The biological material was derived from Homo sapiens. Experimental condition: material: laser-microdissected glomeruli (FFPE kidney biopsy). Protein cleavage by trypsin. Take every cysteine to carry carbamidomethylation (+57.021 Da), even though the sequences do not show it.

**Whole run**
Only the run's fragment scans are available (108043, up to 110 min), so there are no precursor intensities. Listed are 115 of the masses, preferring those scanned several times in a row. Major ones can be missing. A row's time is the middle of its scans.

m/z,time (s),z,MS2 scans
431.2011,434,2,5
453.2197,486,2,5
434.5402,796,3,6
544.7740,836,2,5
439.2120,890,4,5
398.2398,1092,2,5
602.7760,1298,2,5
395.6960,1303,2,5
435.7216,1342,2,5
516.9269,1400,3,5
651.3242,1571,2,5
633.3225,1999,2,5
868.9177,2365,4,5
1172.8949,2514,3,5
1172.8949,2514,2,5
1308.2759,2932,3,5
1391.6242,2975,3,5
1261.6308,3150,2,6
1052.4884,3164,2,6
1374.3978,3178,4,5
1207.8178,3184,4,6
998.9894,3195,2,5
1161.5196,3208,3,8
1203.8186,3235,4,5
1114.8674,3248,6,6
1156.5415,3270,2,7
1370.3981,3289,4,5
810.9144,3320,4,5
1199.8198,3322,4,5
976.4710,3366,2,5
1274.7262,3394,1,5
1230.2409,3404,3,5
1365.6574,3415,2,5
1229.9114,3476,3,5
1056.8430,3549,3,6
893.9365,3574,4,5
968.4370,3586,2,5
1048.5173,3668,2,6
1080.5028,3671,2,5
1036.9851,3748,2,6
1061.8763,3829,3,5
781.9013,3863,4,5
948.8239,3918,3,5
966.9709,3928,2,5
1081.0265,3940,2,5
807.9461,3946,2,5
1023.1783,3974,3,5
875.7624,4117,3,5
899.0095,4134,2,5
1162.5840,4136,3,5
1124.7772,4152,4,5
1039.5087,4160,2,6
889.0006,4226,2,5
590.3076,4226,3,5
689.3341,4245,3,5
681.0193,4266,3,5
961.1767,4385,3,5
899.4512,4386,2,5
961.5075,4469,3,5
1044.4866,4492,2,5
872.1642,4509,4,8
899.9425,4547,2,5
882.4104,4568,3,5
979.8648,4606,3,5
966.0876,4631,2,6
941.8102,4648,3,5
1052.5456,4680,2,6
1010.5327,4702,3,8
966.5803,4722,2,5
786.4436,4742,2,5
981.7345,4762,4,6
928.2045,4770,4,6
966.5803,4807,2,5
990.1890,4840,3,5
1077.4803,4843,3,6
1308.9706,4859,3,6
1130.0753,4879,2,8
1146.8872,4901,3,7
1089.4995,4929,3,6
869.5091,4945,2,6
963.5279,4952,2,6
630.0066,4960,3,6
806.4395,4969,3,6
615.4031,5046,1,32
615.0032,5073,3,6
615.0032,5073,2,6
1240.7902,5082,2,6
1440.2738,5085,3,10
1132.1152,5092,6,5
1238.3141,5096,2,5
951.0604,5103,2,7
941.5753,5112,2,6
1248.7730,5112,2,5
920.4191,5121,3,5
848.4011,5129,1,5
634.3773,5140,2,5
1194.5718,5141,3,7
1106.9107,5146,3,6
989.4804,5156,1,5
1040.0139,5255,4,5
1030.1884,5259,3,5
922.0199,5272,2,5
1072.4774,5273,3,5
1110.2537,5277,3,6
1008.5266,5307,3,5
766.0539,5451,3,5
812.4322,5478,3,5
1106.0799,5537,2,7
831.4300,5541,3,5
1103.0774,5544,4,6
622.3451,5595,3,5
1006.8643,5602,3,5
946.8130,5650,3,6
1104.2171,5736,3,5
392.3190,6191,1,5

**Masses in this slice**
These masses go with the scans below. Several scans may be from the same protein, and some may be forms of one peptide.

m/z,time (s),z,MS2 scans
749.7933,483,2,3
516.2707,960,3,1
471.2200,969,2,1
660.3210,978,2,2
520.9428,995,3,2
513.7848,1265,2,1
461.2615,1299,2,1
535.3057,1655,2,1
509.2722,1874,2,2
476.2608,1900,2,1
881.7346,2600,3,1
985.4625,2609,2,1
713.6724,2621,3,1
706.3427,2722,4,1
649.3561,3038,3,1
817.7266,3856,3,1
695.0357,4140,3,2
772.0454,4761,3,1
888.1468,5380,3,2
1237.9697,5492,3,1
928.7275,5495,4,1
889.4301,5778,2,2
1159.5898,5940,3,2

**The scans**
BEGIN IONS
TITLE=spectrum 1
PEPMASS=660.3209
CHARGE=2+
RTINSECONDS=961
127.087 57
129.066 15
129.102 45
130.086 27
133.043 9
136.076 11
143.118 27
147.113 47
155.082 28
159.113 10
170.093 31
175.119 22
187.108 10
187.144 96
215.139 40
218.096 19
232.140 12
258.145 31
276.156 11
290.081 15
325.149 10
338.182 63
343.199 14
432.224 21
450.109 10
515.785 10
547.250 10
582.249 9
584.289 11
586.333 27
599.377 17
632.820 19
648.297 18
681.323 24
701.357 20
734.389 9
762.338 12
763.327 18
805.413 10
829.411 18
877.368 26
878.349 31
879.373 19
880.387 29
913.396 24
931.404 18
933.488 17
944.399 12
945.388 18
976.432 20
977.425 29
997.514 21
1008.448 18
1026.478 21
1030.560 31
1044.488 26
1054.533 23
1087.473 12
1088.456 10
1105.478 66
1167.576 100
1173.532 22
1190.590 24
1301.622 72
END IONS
Peptide matches:
1. ECCEK[Methyl]PLLEK (70%)
2. ECCE[Methyl]KPLLEK (20%)
Peak annotations (top candidate): 147.113: y1, 276.156: y2, 599.377: y5, 1030.560: y8, 515.785: y8^2, 1190.590: y9, 290.081: b2, 450.109: b3, 931.404: b7, 1044.488: b8, 1173.532: b9, 129.102: y1-H2O, 130.086: y1-NH3, 258.145: y2-H2O, 913.396: b7-H2O, 1026.478: b8-H2O, 133.043: imm(C(cam))

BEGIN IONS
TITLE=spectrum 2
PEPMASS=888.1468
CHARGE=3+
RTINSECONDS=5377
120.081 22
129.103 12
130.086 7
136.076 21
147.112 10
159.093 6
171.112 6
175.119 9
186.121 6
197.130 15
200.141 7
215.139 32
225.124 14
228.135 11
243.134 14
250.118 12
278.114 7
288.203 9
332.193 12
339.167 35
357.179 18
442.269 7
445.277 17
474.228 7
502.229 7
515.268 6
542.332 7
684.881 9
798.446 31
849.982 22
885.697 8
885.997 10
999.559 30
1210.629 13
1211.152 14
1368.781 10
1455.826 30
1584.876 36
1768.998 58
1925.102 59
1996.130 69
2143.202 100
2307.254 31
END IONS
Peptide matches:
1. ELNYFAK[Formyl]ALESPERPFLAILGGAK (85%)
2. anything else (15%)
Peak annotations: 147.112: y1, 332.193: y4, 445.277: y5, 1368.781: y13, 1455.826: y14, 1584.876: y15, 1768.998: y17, 1925.102: y18, 1996.130: y19, 2143.202: y20, 1210.629: y22^2, 243.134: b2, 357.179: b3, 129.103: y1-H2O, 130.086: y1-NH3, 200.141: y2-H2O, 225.124: b2-H2O, 339.167: b3-H2O, 502.229: b4-H2O, 474.228: b8-H2O^2, 215.139: a2, 171.112: int LG, 228.135: int LN, 250.118: int NY-CO, 278.114: int NY, 542.332: int PFLAI, 120.081: imm(F), 136.076: imm(Y)

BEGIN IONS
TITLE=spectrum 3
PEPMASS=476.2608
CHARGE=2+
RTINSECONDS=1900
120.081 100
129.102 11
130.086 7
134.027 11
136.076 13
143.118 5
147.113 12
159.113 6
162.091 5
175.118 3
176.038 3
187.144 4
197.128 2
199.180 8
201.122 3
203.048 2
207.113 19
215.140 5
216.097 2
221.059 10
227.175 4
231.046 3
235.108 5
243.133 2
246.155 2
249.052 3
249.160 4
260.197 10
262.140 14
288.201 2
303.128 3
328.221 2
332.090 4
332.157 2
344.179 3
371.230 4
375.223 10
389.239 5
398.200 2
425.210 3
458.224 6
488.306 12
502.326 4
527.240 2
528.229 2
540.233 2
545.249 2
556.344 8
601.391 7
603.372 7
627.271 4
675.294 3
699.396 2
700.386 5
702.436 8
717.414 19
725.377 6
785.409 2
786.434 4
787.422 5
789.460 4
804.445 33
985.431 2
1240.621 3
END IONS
Peptide matches:
1. FSNTLELK (99%)
Peak annotations: 147.113: y1, 260.197: y2, 389.239: y3, 502.326: y4, 603.372: y5, 717.414: y6, 804.445: y7, 235.108: b2, 129.102: y1-H2O, 130.086: y1-NH3, 371.230: y3-H2O, 700.386: y6-NH3, 786.434: y7-H2O, 787.422: y7-NH3, 675.294: b6-NH3, 207.113: a2, 187.144: int TL-CO, 197.128: int TL-H2O, 215.140: int TL, 216.097: int NT, 243.133: int LE, 303.128: int SNT, 344.179: int TLE, 458.224: int NTLE, 120.081: imm(F)

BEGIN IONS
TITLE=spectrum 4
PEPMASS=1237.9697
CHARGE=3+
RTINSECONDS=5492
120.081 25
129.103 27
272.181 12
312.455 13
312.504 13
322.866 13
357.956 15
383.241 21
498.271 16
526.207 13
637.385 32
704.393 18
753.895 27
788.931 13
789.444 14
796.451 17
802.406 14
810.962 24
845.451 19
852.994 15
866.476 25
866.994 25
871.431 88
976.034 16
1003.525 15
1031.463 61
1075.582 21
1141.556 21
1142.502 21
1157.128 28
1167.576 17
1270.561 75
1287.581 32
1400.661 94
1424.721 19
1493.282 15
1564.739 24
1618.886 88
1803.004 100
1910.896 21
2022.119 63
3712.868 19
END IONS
Peptide matches:
1. FK[Methyl]DLGEENFKALVLIAFAQYLQQCPFEDHVK (20%)
2. FKDLGEENFK[Methyl]ALVLIAFAQYLQQCPFEDHVK (10%)
3. anything else (70%)
Peak annotations (top candidate): 383.241: y3, 498.271: y4, 871.431: y7, 1031.463: y8, 1287.581: y10, 1400.661: y11, 1618.886: b14, 1803.004: b16, 129.103: y1-H2O, 1142.502: y9-NH3, 1270.561: y10-NH3, 120.081: imm(F)

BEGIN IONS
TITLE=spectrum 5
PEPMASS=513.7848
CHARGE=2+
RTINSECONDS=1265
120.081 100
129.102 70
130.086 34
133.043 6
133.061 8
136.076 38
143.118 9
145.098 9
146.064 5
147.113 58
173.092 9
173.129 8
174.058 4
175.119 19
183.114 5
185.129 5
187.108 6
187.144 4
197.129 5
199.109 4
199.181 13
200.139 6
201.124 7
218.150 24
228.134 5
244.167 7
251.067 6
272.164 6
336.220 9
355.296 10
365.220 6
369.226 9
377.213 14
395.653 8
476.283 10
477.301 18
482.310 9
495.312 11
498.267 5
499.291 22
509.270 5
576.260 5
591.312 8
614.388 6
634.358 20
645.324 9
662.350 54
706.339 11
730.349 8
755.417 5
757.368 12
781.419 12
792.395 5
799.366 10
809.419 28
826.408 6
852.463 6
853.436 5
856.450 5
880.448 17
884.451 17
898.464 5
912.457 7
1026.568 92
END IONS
Peptide matches:
1. K[Methyl]ELNYFAK (85%)
2. anything else (15%)
Peak annotations: 147.113: y1, 218.150: y2, 365.220: y3, 755.417: y6, 884.451: y7, 272.164: b2, 499.291: b4, 662.350: b5, 809.419: b6, 880.448: b7, 129.102: y1-H2O, 130.086: y1-NH3, 200.139: y2-H2O, 201.124: y2-NH3, 645.324: b5-NH3, 792.395: b6-NH3, 244.167: a2, 634.358: a5, 781.419: a6, 852.463: a7, 1026.568: parent, 228.134: int LN, 120.081: imm(F), 136.076: imm(Y)

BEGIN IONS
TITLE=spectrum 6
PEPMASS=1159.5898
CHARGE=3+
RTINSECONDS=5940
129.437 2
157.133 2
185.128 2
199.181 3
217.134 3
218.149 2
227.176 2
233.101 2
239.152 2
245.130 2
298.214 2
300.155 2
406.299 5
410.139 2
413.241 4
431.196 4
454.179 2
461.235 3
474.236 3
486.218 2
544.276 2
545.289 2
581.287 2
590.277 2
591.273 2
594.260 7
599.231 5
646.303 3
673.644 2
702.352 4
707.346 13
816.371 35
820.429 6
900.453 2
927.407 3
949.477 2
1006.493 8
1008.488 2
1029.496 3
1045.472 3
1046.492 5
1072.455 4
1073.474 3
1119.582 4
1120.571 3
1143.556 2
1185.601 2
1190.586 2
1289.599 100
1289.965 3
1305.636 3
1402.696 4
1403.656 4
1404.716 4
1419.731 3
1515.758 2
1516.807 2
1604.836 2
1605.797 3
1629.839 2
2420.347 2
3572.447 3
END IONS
Peptide matches: unassigned

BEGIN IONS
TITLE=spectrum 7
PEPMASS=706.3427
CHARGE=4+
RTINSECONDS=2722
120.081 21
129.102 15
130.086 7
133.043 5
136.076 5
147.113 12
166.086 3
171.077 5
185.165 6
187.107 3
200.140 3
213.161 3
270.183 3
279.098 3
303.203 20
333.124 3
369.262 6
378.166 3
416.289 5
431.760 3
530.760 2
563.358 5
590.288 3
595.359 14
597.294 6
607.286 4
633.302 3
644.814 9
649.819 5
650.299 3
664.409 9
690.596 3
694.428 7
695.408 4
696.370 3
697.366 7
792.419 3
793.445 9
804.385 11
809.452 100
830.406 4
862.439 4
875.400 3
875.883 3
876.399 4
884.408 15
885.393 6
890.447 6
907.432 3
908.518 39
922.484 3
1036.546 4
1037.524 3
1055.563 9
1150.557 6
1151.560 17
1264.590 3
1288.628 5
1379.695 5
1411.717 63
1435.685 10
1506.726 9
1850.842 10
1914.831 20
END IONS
Peptide matches:
1. LVRPEVDVM[Oxidation]CTAFHDNEETFLK[Formyl]K (90%)
Peak annotations: 147.113: y1, 303.203: y2, 416.289: y3, 563.358: y4, 664.409: y5, 793.445: y6, 922.484: y7, 1036.546: y8, 1151.560: y9, 1288.628: y10, 644.814: y10^2, 1435.685: y11, 1506.726: y12, 804.385: y13^2, 884.408: y14^2, 1914.831: y15, 213.161: b2, 369.262: b3, 595.359: b5, 694.428: b6, 809.452: b7, 908.518: b8, 1055.563: b9, 129.102: y1-H2O, 130.086: y1-NH3, 875.400: y14-H2O^2, 875.883: y14-NH3^2, 1850.842: y15-CH4SO, 792.419: b7-NH3, 649.819: b11-H2O^2, 650.299: b11-NH3^2, 885.393: b15-NH3^2, 185.165: a2, 270.183: int LK[Formyl], 333.124: int CTA, 378.166: int ETF, 120.081: imm(F), 133.043: imm(C(cam))

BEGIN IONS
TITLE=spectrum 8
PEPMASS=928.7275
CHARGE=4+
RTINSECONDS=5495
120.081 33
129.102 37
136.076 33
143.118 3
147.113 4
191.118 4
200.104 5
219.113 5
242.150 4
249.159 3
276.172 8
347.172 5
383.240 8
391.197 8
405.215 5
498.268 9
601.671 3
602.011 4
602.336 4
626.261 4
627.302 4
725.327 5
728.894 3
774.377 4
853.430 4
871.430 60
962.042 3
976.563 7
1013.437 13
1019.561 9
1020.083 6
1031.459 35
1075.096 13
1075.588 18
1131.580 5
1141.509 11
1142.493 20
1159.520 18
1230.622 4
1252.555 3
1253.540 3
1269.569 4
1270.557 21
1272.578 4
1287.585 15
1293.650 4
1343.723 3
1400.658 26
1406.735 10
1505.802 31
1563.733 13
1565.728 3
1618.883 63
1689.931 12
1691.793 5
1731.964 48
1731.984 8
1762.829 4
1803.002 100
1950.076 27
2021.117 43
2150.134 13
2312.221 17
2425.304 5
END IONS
Peptide matches:
1. FKDLGEENFK[Methyl]ALVLIAFAQYLQQCPFEDHVK (50%)
2. FKDLGEE[Methyl]NFKALVLIAFAQYLQQCPFEDHVK (15%)
3. FKDLGE[Methyl]ENFKALVLIAFAQYLQQCPFEDHVK (15%)
4. FKD[Methyl]LGEENFKALVLIAFAQYLQQCPFEDHVK (10%)
5. anything else (10%)
Peak annotations (top candidate): 147.113: y1, 383.240: y3, 498.268: y4, 627.302: y5, 774.377: y6, 871.430: y7, 1031.459: y8, 1159.520: y9, 1287.585: y10, 1400.658: y11, 1563.733: y12, 1691.793: y13, 1762.829: y14, 276.172: b2, 391.197: b3, 1293.650: b11, 1406.735: b12, 1505.802: b13, 1618.883: b14, 1731.964: b15, 1803.002: b16, 601.671: b16^3, 1950.076: b17, 2021.117: b18, 1075.096: b19^2, 2312.221: b20, 2425.304: b21, 129.102: y1-H2O, 853.430: y7-H2O, 1013.437: y8-H2O, 1141.509: y9-H2O, 1142.493: y9-NH3, 1269.569: y10-H2O, 1270.557: y10-NH3, 191.118: int AF-CO, 200.104: int AQ, 219.113: int AF, 242.150: int LQ, 347.172: int FAQ, 405.215: int QYL, 626.261: int PFEDH, 725.327: int PFEDHV, 120.081: imm(F), 136.076: imm(Y), 602.011: b16^3 13C

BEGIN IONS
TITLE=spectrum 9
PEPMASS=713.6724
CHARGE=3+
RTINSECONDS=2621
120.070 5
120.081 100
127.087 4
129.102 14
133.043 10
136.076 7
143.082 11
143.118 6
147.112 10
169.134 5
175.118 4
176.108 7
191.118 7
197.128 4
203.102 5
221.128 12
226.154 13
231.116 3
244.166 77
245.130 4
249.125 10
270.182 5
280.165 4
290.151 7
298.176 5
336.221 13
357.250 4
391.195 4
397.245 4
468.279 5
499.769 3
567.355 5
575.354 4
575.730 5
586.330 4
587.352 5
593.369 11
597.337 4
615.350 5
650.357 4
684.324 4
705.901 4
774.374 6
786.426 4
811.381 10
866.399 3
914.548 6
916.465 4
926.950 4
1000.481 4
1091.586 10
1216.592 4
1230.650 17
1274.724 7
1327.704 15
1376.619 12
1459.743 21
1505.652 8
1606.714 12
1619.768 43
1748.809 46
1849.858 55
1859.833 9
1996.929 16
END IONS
Peptide matches:
1. AAFTECCQAADK[Methyl]AACLLPK (85%)
2. anything else (15%)
Peak annotations: 147.112: y1, 244.166: y2, 357.250: y3, 914.548: y8, 586.330: y11^2, 650.357: y12^2, 1459.743: y13, 1619.768: y14, 1748.809: y15, 1849.858: y16, 1996.929: y17, 143.082: b2, 290.151: b3, 391.195: b4, 129.102: y1-H2O, 226.154: y2-H2O, 866.399: y15-NH3^2, 221.128: int FT-CO, 249.125: int FT, 120.081: imm(F), 133.043: imm(C(cam))

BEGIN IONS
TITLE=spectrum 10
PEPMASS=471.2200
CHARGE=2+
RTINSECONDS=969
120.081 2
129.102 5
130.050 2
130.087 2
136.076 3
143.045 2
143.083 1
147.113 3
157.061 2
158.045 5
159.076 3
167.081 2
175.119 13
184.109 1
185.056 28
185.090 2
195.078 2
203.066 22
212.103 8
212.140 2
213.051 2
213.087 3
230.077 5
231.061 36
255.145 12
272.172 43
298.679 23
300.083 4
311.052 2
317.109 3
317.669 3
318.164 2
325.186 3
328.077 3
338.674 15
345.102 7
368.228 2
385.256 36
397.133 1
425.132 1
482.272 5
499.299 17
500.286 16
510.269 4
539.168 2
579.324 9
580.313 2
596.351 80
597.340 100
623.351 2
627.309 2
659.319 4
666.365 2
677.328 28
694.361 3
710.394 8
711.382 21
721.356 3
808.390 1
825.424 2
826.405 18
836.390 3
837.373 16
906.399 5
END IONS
Peptide matches:
1. DDN[Deamidated]PNLPR (60%)
2. DDNPN[Deamidated]LPR (40%)
Peak annotations (top candidate): 175.119: y1, 272.172: y2, 385.256: y3, 499.299: y4, 596.351: y5, 298.679: y5^2, 711.382: y6, 826.405: y7, 231.061: b2, 255.145: y2-NH3, 368.228: y3-NH3, 482.272: y4-NH3, 579.324: y5-NH3, 808.390: y7-H2O, 213.051: b2-H2O, 328.077: b3-H2O, 425.132: b4-H2O, 539.168: b5-H2O, 203.066: a2, 184.109: int PN-CO, 185.090: int N[Deamidated]P-CO, 212.103: int PN, 213.087: int N[Deamidated]P, 325.186: int PNL

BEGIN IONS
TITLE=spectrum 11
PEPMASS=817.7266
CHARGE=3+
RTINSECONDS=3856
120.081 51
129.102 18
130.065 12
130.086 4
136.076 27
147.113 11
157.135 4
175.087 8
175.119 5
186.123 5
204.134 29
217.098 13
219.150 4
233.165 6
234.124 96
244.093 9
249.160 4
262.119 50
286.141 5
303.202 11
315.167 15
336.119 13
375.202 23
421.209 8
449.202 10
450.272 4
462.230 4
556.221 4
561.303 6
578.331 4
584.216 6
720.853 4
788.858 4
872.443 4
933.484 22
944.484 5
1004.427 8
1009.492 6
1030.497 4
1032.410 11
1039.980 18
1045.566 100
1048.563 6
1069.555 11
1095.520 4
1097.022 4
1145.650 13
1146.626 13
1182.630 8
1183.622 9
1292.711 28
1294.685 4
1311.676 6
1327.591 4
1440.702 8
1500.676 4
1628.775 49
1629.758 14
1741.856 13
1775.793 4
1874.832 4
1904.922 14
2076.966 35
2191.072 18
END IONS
Peptide matches:
1. NFIGDYIGMEEHPELQQFVGK (99%)
Peak annotations: 147.113: y1, 204.134: y2, 303.202: y3, 450.272: y4, 578.331: y5, 1045.566: y9, 1182.630: y10, 1311.676: y11, 1440.702: y12, 720.853: y12^2, 1628.775: y14, 1741.856: y15, 1904.922: y16, 2076.966: y18, 1095.520: y19^2, 262.119: b2, 375.202: b3, 129.102: y1-H2O, 130.086: y1-NH3, 186.123: y2-H2O, 561.303: y5-NH3, 234.124: a2, 286.141: int IGD, 336.119: int GDY, 449.202: int IGDY, 120.081: imm(F), 136.076: imm(Y)

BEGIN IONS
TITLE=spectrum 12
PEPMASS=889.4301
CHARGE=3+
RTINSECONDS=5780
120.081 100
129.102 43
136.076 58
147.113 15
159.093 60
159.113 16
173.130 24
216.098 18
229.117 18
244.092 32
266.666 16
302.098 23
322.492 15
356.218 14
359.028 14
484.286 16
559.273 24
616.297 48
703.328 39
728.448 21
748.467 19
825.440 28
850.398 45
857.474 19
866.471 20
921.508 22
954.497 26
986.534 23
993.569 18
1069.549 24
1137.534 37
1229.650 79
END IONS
Peptide matches:
1. NETSVIDQIGEDLLTWFSGPGEEK at M+2 (90%)
Peak annotations: 147.113: y1, 559.273: y5, 616.297: y6, 703.328: y7, 850.398: y8, 1137.534: y10, 244.092: b2, 129.102: y1-H2O, 216.098: a2, 229.117: int ID, 302.098: int GED, 120.081: imm(F), 159.093: imm(W)

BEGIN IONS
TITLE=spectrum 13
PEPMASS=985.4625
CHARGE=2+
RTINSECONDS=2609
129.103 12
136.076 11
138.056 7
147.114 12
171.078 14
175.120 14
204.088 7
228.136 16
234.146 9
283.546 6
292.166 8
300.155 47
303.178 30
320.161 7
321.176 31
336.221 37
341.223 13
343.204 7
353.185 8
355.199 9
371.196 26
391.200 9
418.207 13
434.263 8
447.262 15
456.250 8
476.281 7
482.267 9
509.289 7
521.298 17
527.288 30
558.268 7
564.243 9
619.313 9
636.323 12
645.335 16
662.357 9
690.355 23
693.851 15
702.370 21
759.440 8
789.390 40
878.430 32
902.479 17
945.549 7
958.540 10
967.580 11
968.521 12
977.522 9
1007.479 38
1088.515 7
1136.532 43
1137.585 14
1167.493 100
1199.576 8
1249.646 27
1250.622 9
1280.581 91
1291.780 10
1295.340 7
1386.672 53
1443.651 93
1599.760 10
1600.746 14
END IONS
Peptide matches:
1. ADLAK[Formyl]YICENQDSISSK (90%)
Peak annotations: 147.114: y1, 234.146: y2, 321.176: y3, 434.263: y4, 521.298: y5, 636.323: y6, 878.430: y8, 1007.479: y9, 1167.493: y10, 1280.581: y11, 1443.651: y12, 1599.760: y13, 300.155: b3, 371.196: b4, 527.288: b5, 690.355: b6, 129.103: y1-H2O, 353.185: b4-H2O, 662.357: a6, 228.136: int AK[Formyl], 292.166: int K[Formyl]Y-CO, 320.161: int K[Formyl]Y, 341.223: int LAK[Formyl], 391.200: int AK[Formyl]Y, 456.250: int DLAK[Formyl], 136.076: imm(Y)

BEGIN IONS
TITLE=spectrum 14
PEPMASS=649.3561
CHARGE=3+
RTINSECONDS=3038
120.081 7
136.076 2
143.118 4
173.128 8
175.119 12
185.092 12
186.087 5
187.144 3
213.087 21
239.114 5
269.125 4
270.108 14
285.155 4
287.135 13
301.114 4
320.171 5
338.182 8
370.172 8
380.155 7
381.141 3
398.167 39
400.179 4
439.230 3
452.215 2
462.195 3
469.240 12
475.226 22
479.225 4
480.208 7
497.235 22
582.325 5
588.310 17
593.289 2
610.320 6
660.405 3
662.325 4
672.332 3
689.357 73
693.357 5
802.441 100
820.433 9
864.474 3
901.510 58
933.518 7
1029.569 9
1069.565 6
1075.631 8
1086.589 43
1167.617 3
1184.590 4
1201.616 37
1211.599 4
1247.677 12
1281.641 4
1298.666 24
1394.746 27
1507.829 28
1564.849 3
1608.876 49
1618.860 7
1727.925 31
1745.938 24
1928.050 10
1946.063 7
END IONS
Peptide matches:
1. SLHTLFGDK[Methyl]LCTVATLR (90%)
Peak annotations: 175.119: y1, 660.405: y6, 820.433: y7, 933.518: y8, 1075.631: y9, 1247.677: y11, 1394.746: y12, 1507.829: y13, 1608.876: y14, 1745.938: y15, 338.182: b3, 439.230: b4, 689.357: y12-NH3^2, 1727.925: y15-H2O, 864.474: y15-H2O^2, 320.171: b3-H2O, 173.128: a2, 1946.063: parent, 120.081: imm(F)

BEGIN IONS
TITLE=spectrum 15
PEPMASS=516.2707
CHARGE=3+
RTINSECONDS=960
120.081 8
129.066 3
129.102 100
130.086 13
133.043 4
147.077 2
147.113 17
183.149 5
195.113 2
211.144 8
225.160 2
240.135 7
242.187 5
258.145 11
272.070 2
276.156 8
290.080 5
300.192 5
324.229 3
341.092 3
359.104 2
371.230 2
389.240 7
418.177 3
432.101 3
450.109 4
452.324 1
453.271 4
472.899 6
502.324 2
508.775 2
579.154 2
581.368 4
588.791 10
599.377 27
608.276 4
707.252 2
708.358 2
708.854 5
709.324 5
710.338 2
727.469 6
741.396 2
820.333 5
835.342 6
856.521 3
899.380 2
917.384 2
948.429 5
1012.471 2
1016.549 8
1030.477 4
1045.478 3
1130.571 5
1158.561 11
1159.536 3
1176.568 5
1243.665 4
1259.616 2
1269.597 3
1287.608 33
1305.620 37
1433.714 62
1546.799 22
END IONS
Peptide matches:
1. LKECCEKPLLEK (99%)
Peak annotations: 147.113: y1, 276.156: y2, 389.240: y3, 502.324: y4, 599.377: y5, 300.192: y5^2, 727.469: y6, 856.521: y7, 1016.549: y8, 508.775: y8^2, 1176.568: y9, 588.791: y9^2, 1305.620: y10, 1433.714: y11, 242.187: b2, 371.230: b3, 820.333: b6, 948.429: b7, 1045.478: b8, 1158.561: b9, 129.102: y1-H2O, 130.086: y1-NH3, 258.145: y2-H2O, 581.368: y5-H2O, 1287.608: y10-H2O, 708.358: y11-H2O^2, 708.854: y11-NH3^2, 225.160: b2-NH3, 1130.571: a9, 1546.799: parent, 183.149: int PL-CO, 211.144: int PL, 272.070: int EC-H2O, 290.080: int EC, 324.229: int PLL, 418.177: int KEC, 432.101: int ECC-H2O, 450.109: int ECC, 452.324: int KPLL, 453.271: int PLLE, 579.154: int ECCE, 133.043: imm(C(cam))

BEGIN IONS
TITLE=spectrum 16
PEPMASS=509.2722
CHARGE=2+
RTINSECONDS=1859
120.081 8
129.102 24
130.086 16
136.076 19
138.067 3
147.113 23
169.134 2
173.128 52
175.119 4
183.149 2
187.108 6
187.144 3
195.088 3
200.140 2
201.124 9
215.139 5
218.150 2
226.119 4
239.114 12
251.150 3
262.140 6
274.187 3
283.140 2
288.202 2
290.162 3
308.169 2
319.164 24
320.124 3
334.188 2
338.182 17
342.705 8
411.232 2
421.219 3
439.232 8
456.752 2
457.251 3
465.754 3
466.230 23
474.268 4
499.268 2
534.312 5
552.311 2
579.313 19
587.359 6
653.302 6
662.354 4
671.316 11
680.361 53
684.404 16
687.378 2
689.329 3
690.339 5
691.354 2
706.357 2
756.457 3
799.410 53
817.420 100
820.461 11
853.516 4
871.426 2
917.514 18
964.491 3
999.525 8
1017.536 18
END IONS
Relative to scan 14, this peptide measures about 928.52 Da lighter. The peaks in common include that scan's b3 and b4. Shifted by that mass: scan 14's y9 to 147.113 (y1 here), y11 to 319.164 (y3 here), y12 to 466.230 (y4 here), y13 to 579.313 (y5 here), y14 to 680.361 (y6 here).
Peptide matches:
1. SLHTLFGDK (99%)
Peak annotations: 147.113: y1, 262.140: y2, 319.164: y3, 466.230: y4, 579.313: y5, 290.162: y5^2, 680.361: y6, 817.420: y7, 465.754: y8^2, 201.124: b2, 338.182: b3, 439.232: b4, 552.311: b5, 871.426: b8, 129.102: y1-H2O, 130.086: y1-NH3, 662.354: y6-H2O, 799.410: y7-H2O, 456.752: y8-H2O^2, 421.219: b4-H2O, 173.128: a2, 411.232: a4, 1017.536: parent, 187.144: int TL-CO, 215.139: int TL, 239.114: int HT, 251.150: int LH, 320.124: int FGD, 499.268: int HTLF, 120.081: imm(F)

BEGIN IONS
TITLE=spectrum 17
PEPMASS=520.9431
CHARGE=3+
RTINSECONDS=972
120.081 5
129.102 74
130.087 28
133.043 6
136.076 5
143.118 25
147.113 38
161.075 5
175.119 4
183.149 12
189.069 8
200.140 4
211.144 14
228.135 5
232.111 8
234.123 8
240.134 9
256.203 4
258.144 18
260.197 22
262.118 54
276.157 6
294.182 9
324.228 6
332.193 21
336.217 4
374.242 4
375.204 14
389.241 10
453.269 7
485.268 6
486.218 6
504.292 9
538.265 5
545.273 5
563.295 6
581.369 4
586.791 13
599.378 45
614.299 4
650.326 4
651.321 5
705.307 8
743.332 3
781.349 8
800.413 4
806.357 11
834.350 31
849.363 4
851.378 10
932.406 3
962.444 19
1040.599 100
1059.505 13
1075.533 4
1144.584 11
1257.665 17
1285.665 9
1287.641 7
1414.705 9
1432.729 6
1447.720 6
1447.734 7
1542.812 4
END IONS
Against scan 15, this peptide measures about 14.02 Da heavier. The peaks in common include scan 15's y1, y2, y3 and y5. Shifted by that mass: scan 15's b2 to 256.203, b6 to 834.350, b7 to 962.444, b8 to 1059.505, y11 to 1447.734.
Peptide matches:
1. LK[Methyl]ECCEKPLLEK (85%)
2. anything else (15%)
Peak annotations: 147.113: y1, 276.157: y2, 389.241: y3, 599.378: y5, 1447.734: y11, 256.203: b2, 545.273: b4, 705.307: b5, 834.350: b6, 962.444: b7, 1059.505: b8, 586.791: b9^2, 1285.665: b10, 1414.705: b11, 129.102: y1-H2O, 130.087: y1-NH3, 258.144: y2-H2O, 581.369: y5-H2O, 806.357: a6, 1257.665: a10, 324.228: int PLL, 453.269: int PLLE, 133.043: imm(C(cam))

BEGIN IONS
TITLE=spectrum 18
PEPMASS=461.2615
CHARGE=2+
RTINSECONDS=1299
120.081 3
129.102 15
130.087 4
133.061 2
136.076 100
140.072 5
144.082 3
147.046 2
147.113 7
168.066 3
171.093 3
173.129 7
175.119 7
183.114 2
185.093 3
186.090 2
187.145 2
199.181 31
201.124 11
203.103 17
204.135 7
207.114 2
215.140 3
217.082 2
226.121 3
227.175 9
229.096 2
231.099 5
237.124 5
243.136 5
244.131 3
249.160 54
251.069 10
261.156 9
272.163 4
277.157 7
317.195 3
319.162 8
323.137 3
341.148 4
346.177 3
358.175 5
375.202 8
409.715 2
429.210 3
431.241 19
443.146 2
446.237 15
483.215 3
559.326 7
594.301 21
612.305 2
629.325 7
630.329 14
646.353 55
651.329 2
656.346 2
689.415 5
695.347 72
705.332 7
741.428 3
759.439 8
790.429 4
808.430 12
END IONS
Peptide matches:
1. LLTYNAAR (99%)
Peak annotations: 175.119: y1, 317.195: y3, 431.241: y4, 594.301: y5, 695.347: y6, 808.430: y7, 227.175: b2, 790.429: y7-H2O, 199.181: a2, 187.145: int LT-CO, 215.140: int LT, 136.076: imm(Y)

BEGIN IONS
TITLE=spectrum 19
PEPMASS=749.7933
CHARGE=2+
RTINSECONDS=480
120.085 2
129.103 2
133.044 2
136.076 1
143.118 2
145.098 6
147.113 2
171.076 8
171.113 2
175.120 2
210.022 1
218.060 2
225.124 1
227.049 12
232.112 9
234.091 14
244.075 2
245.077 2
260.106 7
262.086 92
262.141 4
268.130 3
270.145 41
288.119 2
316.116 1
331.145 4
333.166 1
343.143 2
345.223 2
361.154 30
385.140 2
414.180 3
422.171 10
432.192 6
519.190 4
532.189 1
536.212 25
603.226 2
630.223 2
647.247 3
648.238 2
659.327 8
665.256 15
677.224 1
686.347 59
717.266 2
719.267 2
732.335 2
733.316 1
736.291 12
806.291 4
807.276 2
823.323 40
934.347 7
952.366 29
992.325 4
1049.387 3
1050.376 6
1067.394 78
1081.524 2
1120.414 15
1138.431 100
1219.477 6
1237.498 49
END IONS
Peptide matches:
1. TCVADESAENCDK (99%)
Peak annotations: 147.113: y1, 262.141: y2, 422.171: y3, 536.212: y4, 665.256: y5, 736.291: y6, 823.323: y7, 952.366: y8, 1067.394: y9, 1138.431: y10, 1237.498: y11, 262.086: b2, 361.154: b3, 432.192: b4, 129.103: y1-H2O, 519.190: y4-NH3, 647.247: y5-H2O, 648.238: y5-NH3, 719.267: y6-NH3, 806.291: y7-NH3, 934.347: y8-H2O, 1049.387: y9-H2O, 1050.376: y9-NH3, 1120.414: y10-H2O, 1219.477: y11-H2O, 244.075: b2-H2O, 343.143: b3-H2O, 414.180: b4-H2O, 234.091: a2, 143.118: int VA-CO, 171.113: int VA, 232.112: int CV-CO, 245.077: int DE, 260.106: int CV, 288.119: int ESA, 316.116: int ADE, 331.145: int CVA, 133.044: imm(C(cam))

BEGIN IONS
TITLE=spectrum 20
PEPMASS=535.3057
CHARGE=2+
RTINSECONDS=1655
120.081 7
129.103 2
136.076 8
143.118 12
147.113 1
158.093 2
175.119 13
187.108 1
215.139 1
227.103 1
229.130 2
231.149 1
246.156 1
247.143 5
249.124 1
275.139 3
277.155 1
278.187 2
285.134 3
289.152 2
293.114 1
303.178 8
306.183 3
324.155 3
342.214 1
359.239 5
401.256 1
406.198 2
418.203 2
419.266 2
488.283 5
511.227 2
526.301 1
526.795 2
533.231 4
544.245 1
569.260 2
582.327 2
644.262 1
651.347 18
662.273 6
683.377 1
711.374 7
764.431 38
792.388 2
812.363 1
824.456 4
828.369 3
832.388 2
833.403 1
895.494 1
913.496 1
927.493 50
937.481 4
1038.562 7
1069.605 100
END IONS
Peptide matches:
1. K[Methyl]YLYEIAR (90%)
Peak annotations: 175.119: y1, 246.156: y2, 359.239: y3, 488.283: y4, 651.347: y5, 764.431: y6, 927.493: y7, 306.183: b2, 419.266: b3, 582.327: b4, 711.374: b5, 824.456: b6, 895.494: b7, 158.093: y1-NH3, 229.130: y2-NH3, 342.214: y3-NH3, 289.152: b2-NH3, 401.256: b3-H2O, 278.187: a2, 683.377: a5, 526.301: parent-H2O^2, 526.795: parent-NH3^2, 1069.605: parent, 277.155: int YL, 293.114: int YE, 406.198: int LYE, 569.260: int YLYE, 136.076: imm(Y)

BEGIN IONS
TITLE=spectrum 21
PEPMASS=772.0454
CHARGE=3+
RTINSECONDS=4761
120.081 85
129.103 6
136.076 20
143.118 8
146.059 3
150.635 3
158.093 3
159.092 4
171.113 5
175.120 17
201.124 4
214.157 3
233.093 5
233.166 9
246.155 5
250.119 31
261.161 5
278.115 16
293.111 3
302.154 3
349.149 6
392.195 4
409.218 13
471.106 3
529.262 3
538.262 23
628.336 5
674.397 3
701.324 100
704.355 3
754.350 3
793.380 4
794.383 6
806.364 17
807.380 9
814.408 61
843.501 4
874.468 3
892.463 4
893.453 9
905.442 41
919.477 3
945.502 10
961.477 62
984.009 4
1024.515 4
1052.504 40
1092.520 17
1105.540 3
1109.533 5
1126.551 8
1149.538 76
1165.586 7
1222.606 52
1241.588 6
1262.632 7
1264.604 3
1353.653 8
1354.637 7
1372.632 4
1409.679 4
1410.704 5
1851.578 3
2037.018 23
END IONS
Peptide matches:
1. NYAEAK[Methyl]DVFLGMFLYEYAR (60%)
2. NYAE[Methyl]AKDVFLGMFLYEYAR (15%)
3. NYAEAKD[Methyl]VFLGMFLYEYAR (15%)
Peak annotations (top candidate): 175.120: y1, 246.155: y2, 409.218: y3, 538.262: y4, 701.324: y5, 814.408: y6, 961.477: y7, 1092.520: y8, 1149.538: y9, 1262.632: y10, 1409.679: y11, 2037.018: y17, 278.115: b2, 349.149: b3, 806.364: b7, 905.442: b8, 1052.504: b9, 1165.586: b10, 1222.606: b11, 1353.653: b12, 158.093: y1-NH3, 392.195: y3-NH3, 250.119: a2, 1024.515: a9, 143.118: int LG-CO, 171.113: int LG, 214.157: int AK[Methyl], 233.166: int FL-CO, 261.161: int FL, 293.111: int YE, 302.154: int LGM, 120.081: imm(F), 136.076: imm(Y)

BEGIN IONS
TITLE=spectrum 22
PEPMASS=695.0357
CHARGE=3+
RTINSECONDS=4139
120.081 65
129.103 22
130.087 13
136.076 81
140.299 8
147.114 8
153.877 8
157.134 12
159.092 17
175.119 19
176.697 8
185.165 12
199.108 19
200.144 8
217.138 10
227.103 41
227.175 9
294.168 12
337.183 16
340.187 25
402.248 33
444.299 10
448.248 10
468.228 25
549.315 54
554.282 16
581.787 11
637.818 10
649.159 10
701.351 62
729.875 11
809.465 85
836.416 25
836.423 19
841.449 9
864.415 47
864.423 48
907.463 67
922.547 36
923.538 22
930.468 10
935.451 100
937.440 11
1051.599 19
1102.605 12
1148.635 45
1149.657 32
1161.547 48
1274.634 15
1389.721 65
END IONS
Peptide matches:
1. RHPYFYAPELLFFAK[Formyl]R (90%)
Peak annotations: 175.119: y1, 402.248: y3, 549.315: y4, 809.465: y6, 922.547: y7, 1051.599: y8, 1148.635: y9, 294.168: b2, 554.282: b4, 701.351: b5, 864.415: b6, 935.451: b7, 468.228: b7^2, 1161.547: b9, 1274.634: b10, 637.818: b10^2, 340.187: y5-NH3^2, 836.423: a6, 907.463: a7, 199.108: int PE-CO, 227.103: int PE, 227.175: int LL, 120.081: imm(F), 136.076: imm(Y)

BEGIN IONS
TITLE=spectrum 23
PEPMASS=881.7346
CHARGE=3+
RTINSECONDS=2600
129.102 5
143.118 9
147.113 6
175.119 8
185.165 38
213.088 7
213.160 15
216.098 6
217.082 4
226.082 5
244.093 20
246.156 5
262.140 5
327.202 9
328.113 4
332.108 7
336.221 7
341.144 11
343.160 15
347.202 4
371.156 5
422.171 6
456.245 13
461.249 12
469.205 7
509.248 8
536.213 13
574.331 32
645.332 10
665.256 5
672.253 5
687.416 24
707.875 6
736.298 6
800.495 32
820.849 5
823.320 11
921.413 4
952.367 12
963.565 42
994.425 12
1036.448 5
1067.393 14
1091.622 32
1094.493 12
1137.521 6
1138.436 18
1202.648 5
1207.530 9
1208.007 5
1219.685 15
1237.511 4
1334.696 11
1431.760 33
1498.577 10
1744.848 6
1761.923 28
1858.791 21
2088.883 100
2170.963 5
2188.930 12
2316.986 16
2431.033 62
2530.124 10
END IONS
Relative to scan 19, the neutral mass is about 1144.61 Da heavier. Recurring here: that scan's y4, y5, y6, y7, y8, y9, y10 and y11.
Peptide matches:
1. LVNEVTEFAK[Methyl]TCVADESAENCDK (90%)
Peak annotations: 147.113: y1, 262.140: y2, 422.171: y3, 536.213: y4, 665.256: y5, 736.298: y6, 823.320: y7, 952.367: y8, 1067.393: y9, 1138.436: y10, 1237.511: y11, 1498.577: y13, 820.849: y14^2, 1858.791: y16, 994.425: y17^2, 2088.883: y18, 1094.493: y19^2, 2316.986: y20, 2431.033: y21, 2530.124: y22, 213.160: b2, 327.202: b3, 456.245: b4, 129.102: y1-H2O, 185.165: a2, 216.098: int NE-CO, 217.082: int ES, 226.082: int NE-H2O, 244.093: int NE, 332.108: int DES, 343.160: int VNE

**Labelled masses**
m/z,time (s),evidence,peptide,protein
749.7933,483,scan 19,TCVADESAENCDK,ALB
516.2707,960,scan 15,LKECCEKPLLEK,ALB
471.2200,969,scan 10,DDN[Deamidated]PNLPR (site uncertain),ALB
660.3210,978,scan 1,ECCEK[Methyl]PLLEK (site uncertain),ALB
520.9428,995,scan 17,LK[Methyl]ECCEKPLLEK,ALB
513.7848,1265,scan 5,K[Methyl]ELNYFAK,PGK1
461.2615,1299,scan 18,LLTYNAAR,ACADSB
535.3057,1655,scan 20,K[Methyl]YLYEIAR,ALB
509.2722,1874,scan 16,SLHTLFGDK,ALB
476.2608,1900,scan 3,FSNTLELK,MYO1E
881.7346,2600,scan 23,LVNEVTEFAK[Methyl]TCVADESAENCDK,ALB
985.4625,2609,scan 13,ADLAK[Formyl]YICENQDSISSK,ALB
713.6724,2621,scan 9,AAFTECCQAADK[Methyl]AACLLPK,ALB
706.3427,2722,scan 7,LVRPEVDVM[Oxidation]CTAFHDNEETFLK[Formyl]K,ALB
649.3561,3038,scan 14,SLHTLFGDK[Methyl]LCTVATLR,ALB
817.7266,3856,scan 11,NFIGDYIGMEEHPELQQFVGK,MYO1E
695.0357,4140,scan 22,RHPYFYAPELLFFAK[Formyl]R,ALB
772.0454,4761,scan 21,NYAEAK[Methyl]DVFLGMFLYEYAR (site uncertain),ALB
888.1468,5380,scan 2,ELNYFAK[Formyl]ALESPERPFLAILGGAK,PGK1
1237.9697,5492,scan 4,FK[Methyl]DLGEENFKALVLIAFAQYLQQCPFEDHVK (only a guess),"ALB, if the peptide is right"
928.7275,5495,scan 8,FKDLGEENFK[Methyl]ALVLIAFAQYLQQCPFEDHVK (site uncertain),ALB
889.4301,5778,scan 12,NETSVIDQIGEDLLTWFSGPGEEK at M+2,ARHGEF12
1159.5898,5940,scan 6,unknown,-

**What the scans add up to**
- Scans 1, 7, 8, 9, 10, 13, 14, 15, 16, 17, 19, 20, 21, 22 and 23: 14 peptides of Albumin (ALB, P02768). These scans cover residues 35-105, 131-184, 187-205, 282-310 and 342-360 of its 609 residues. Scan 4 may belong here too.
- Scans 2 and 5: 2 peptides of Phosphoglycerate kinase 1 (PGK1, P00558). These scans cover residues 192-216 of its 417 residues.
- Scans 3 and 11: 2 peptides of Unconventional myosin-Ie (MYO1E, Q12965). These scans cover residues 740-760 and 873-880 of its 1108 residues.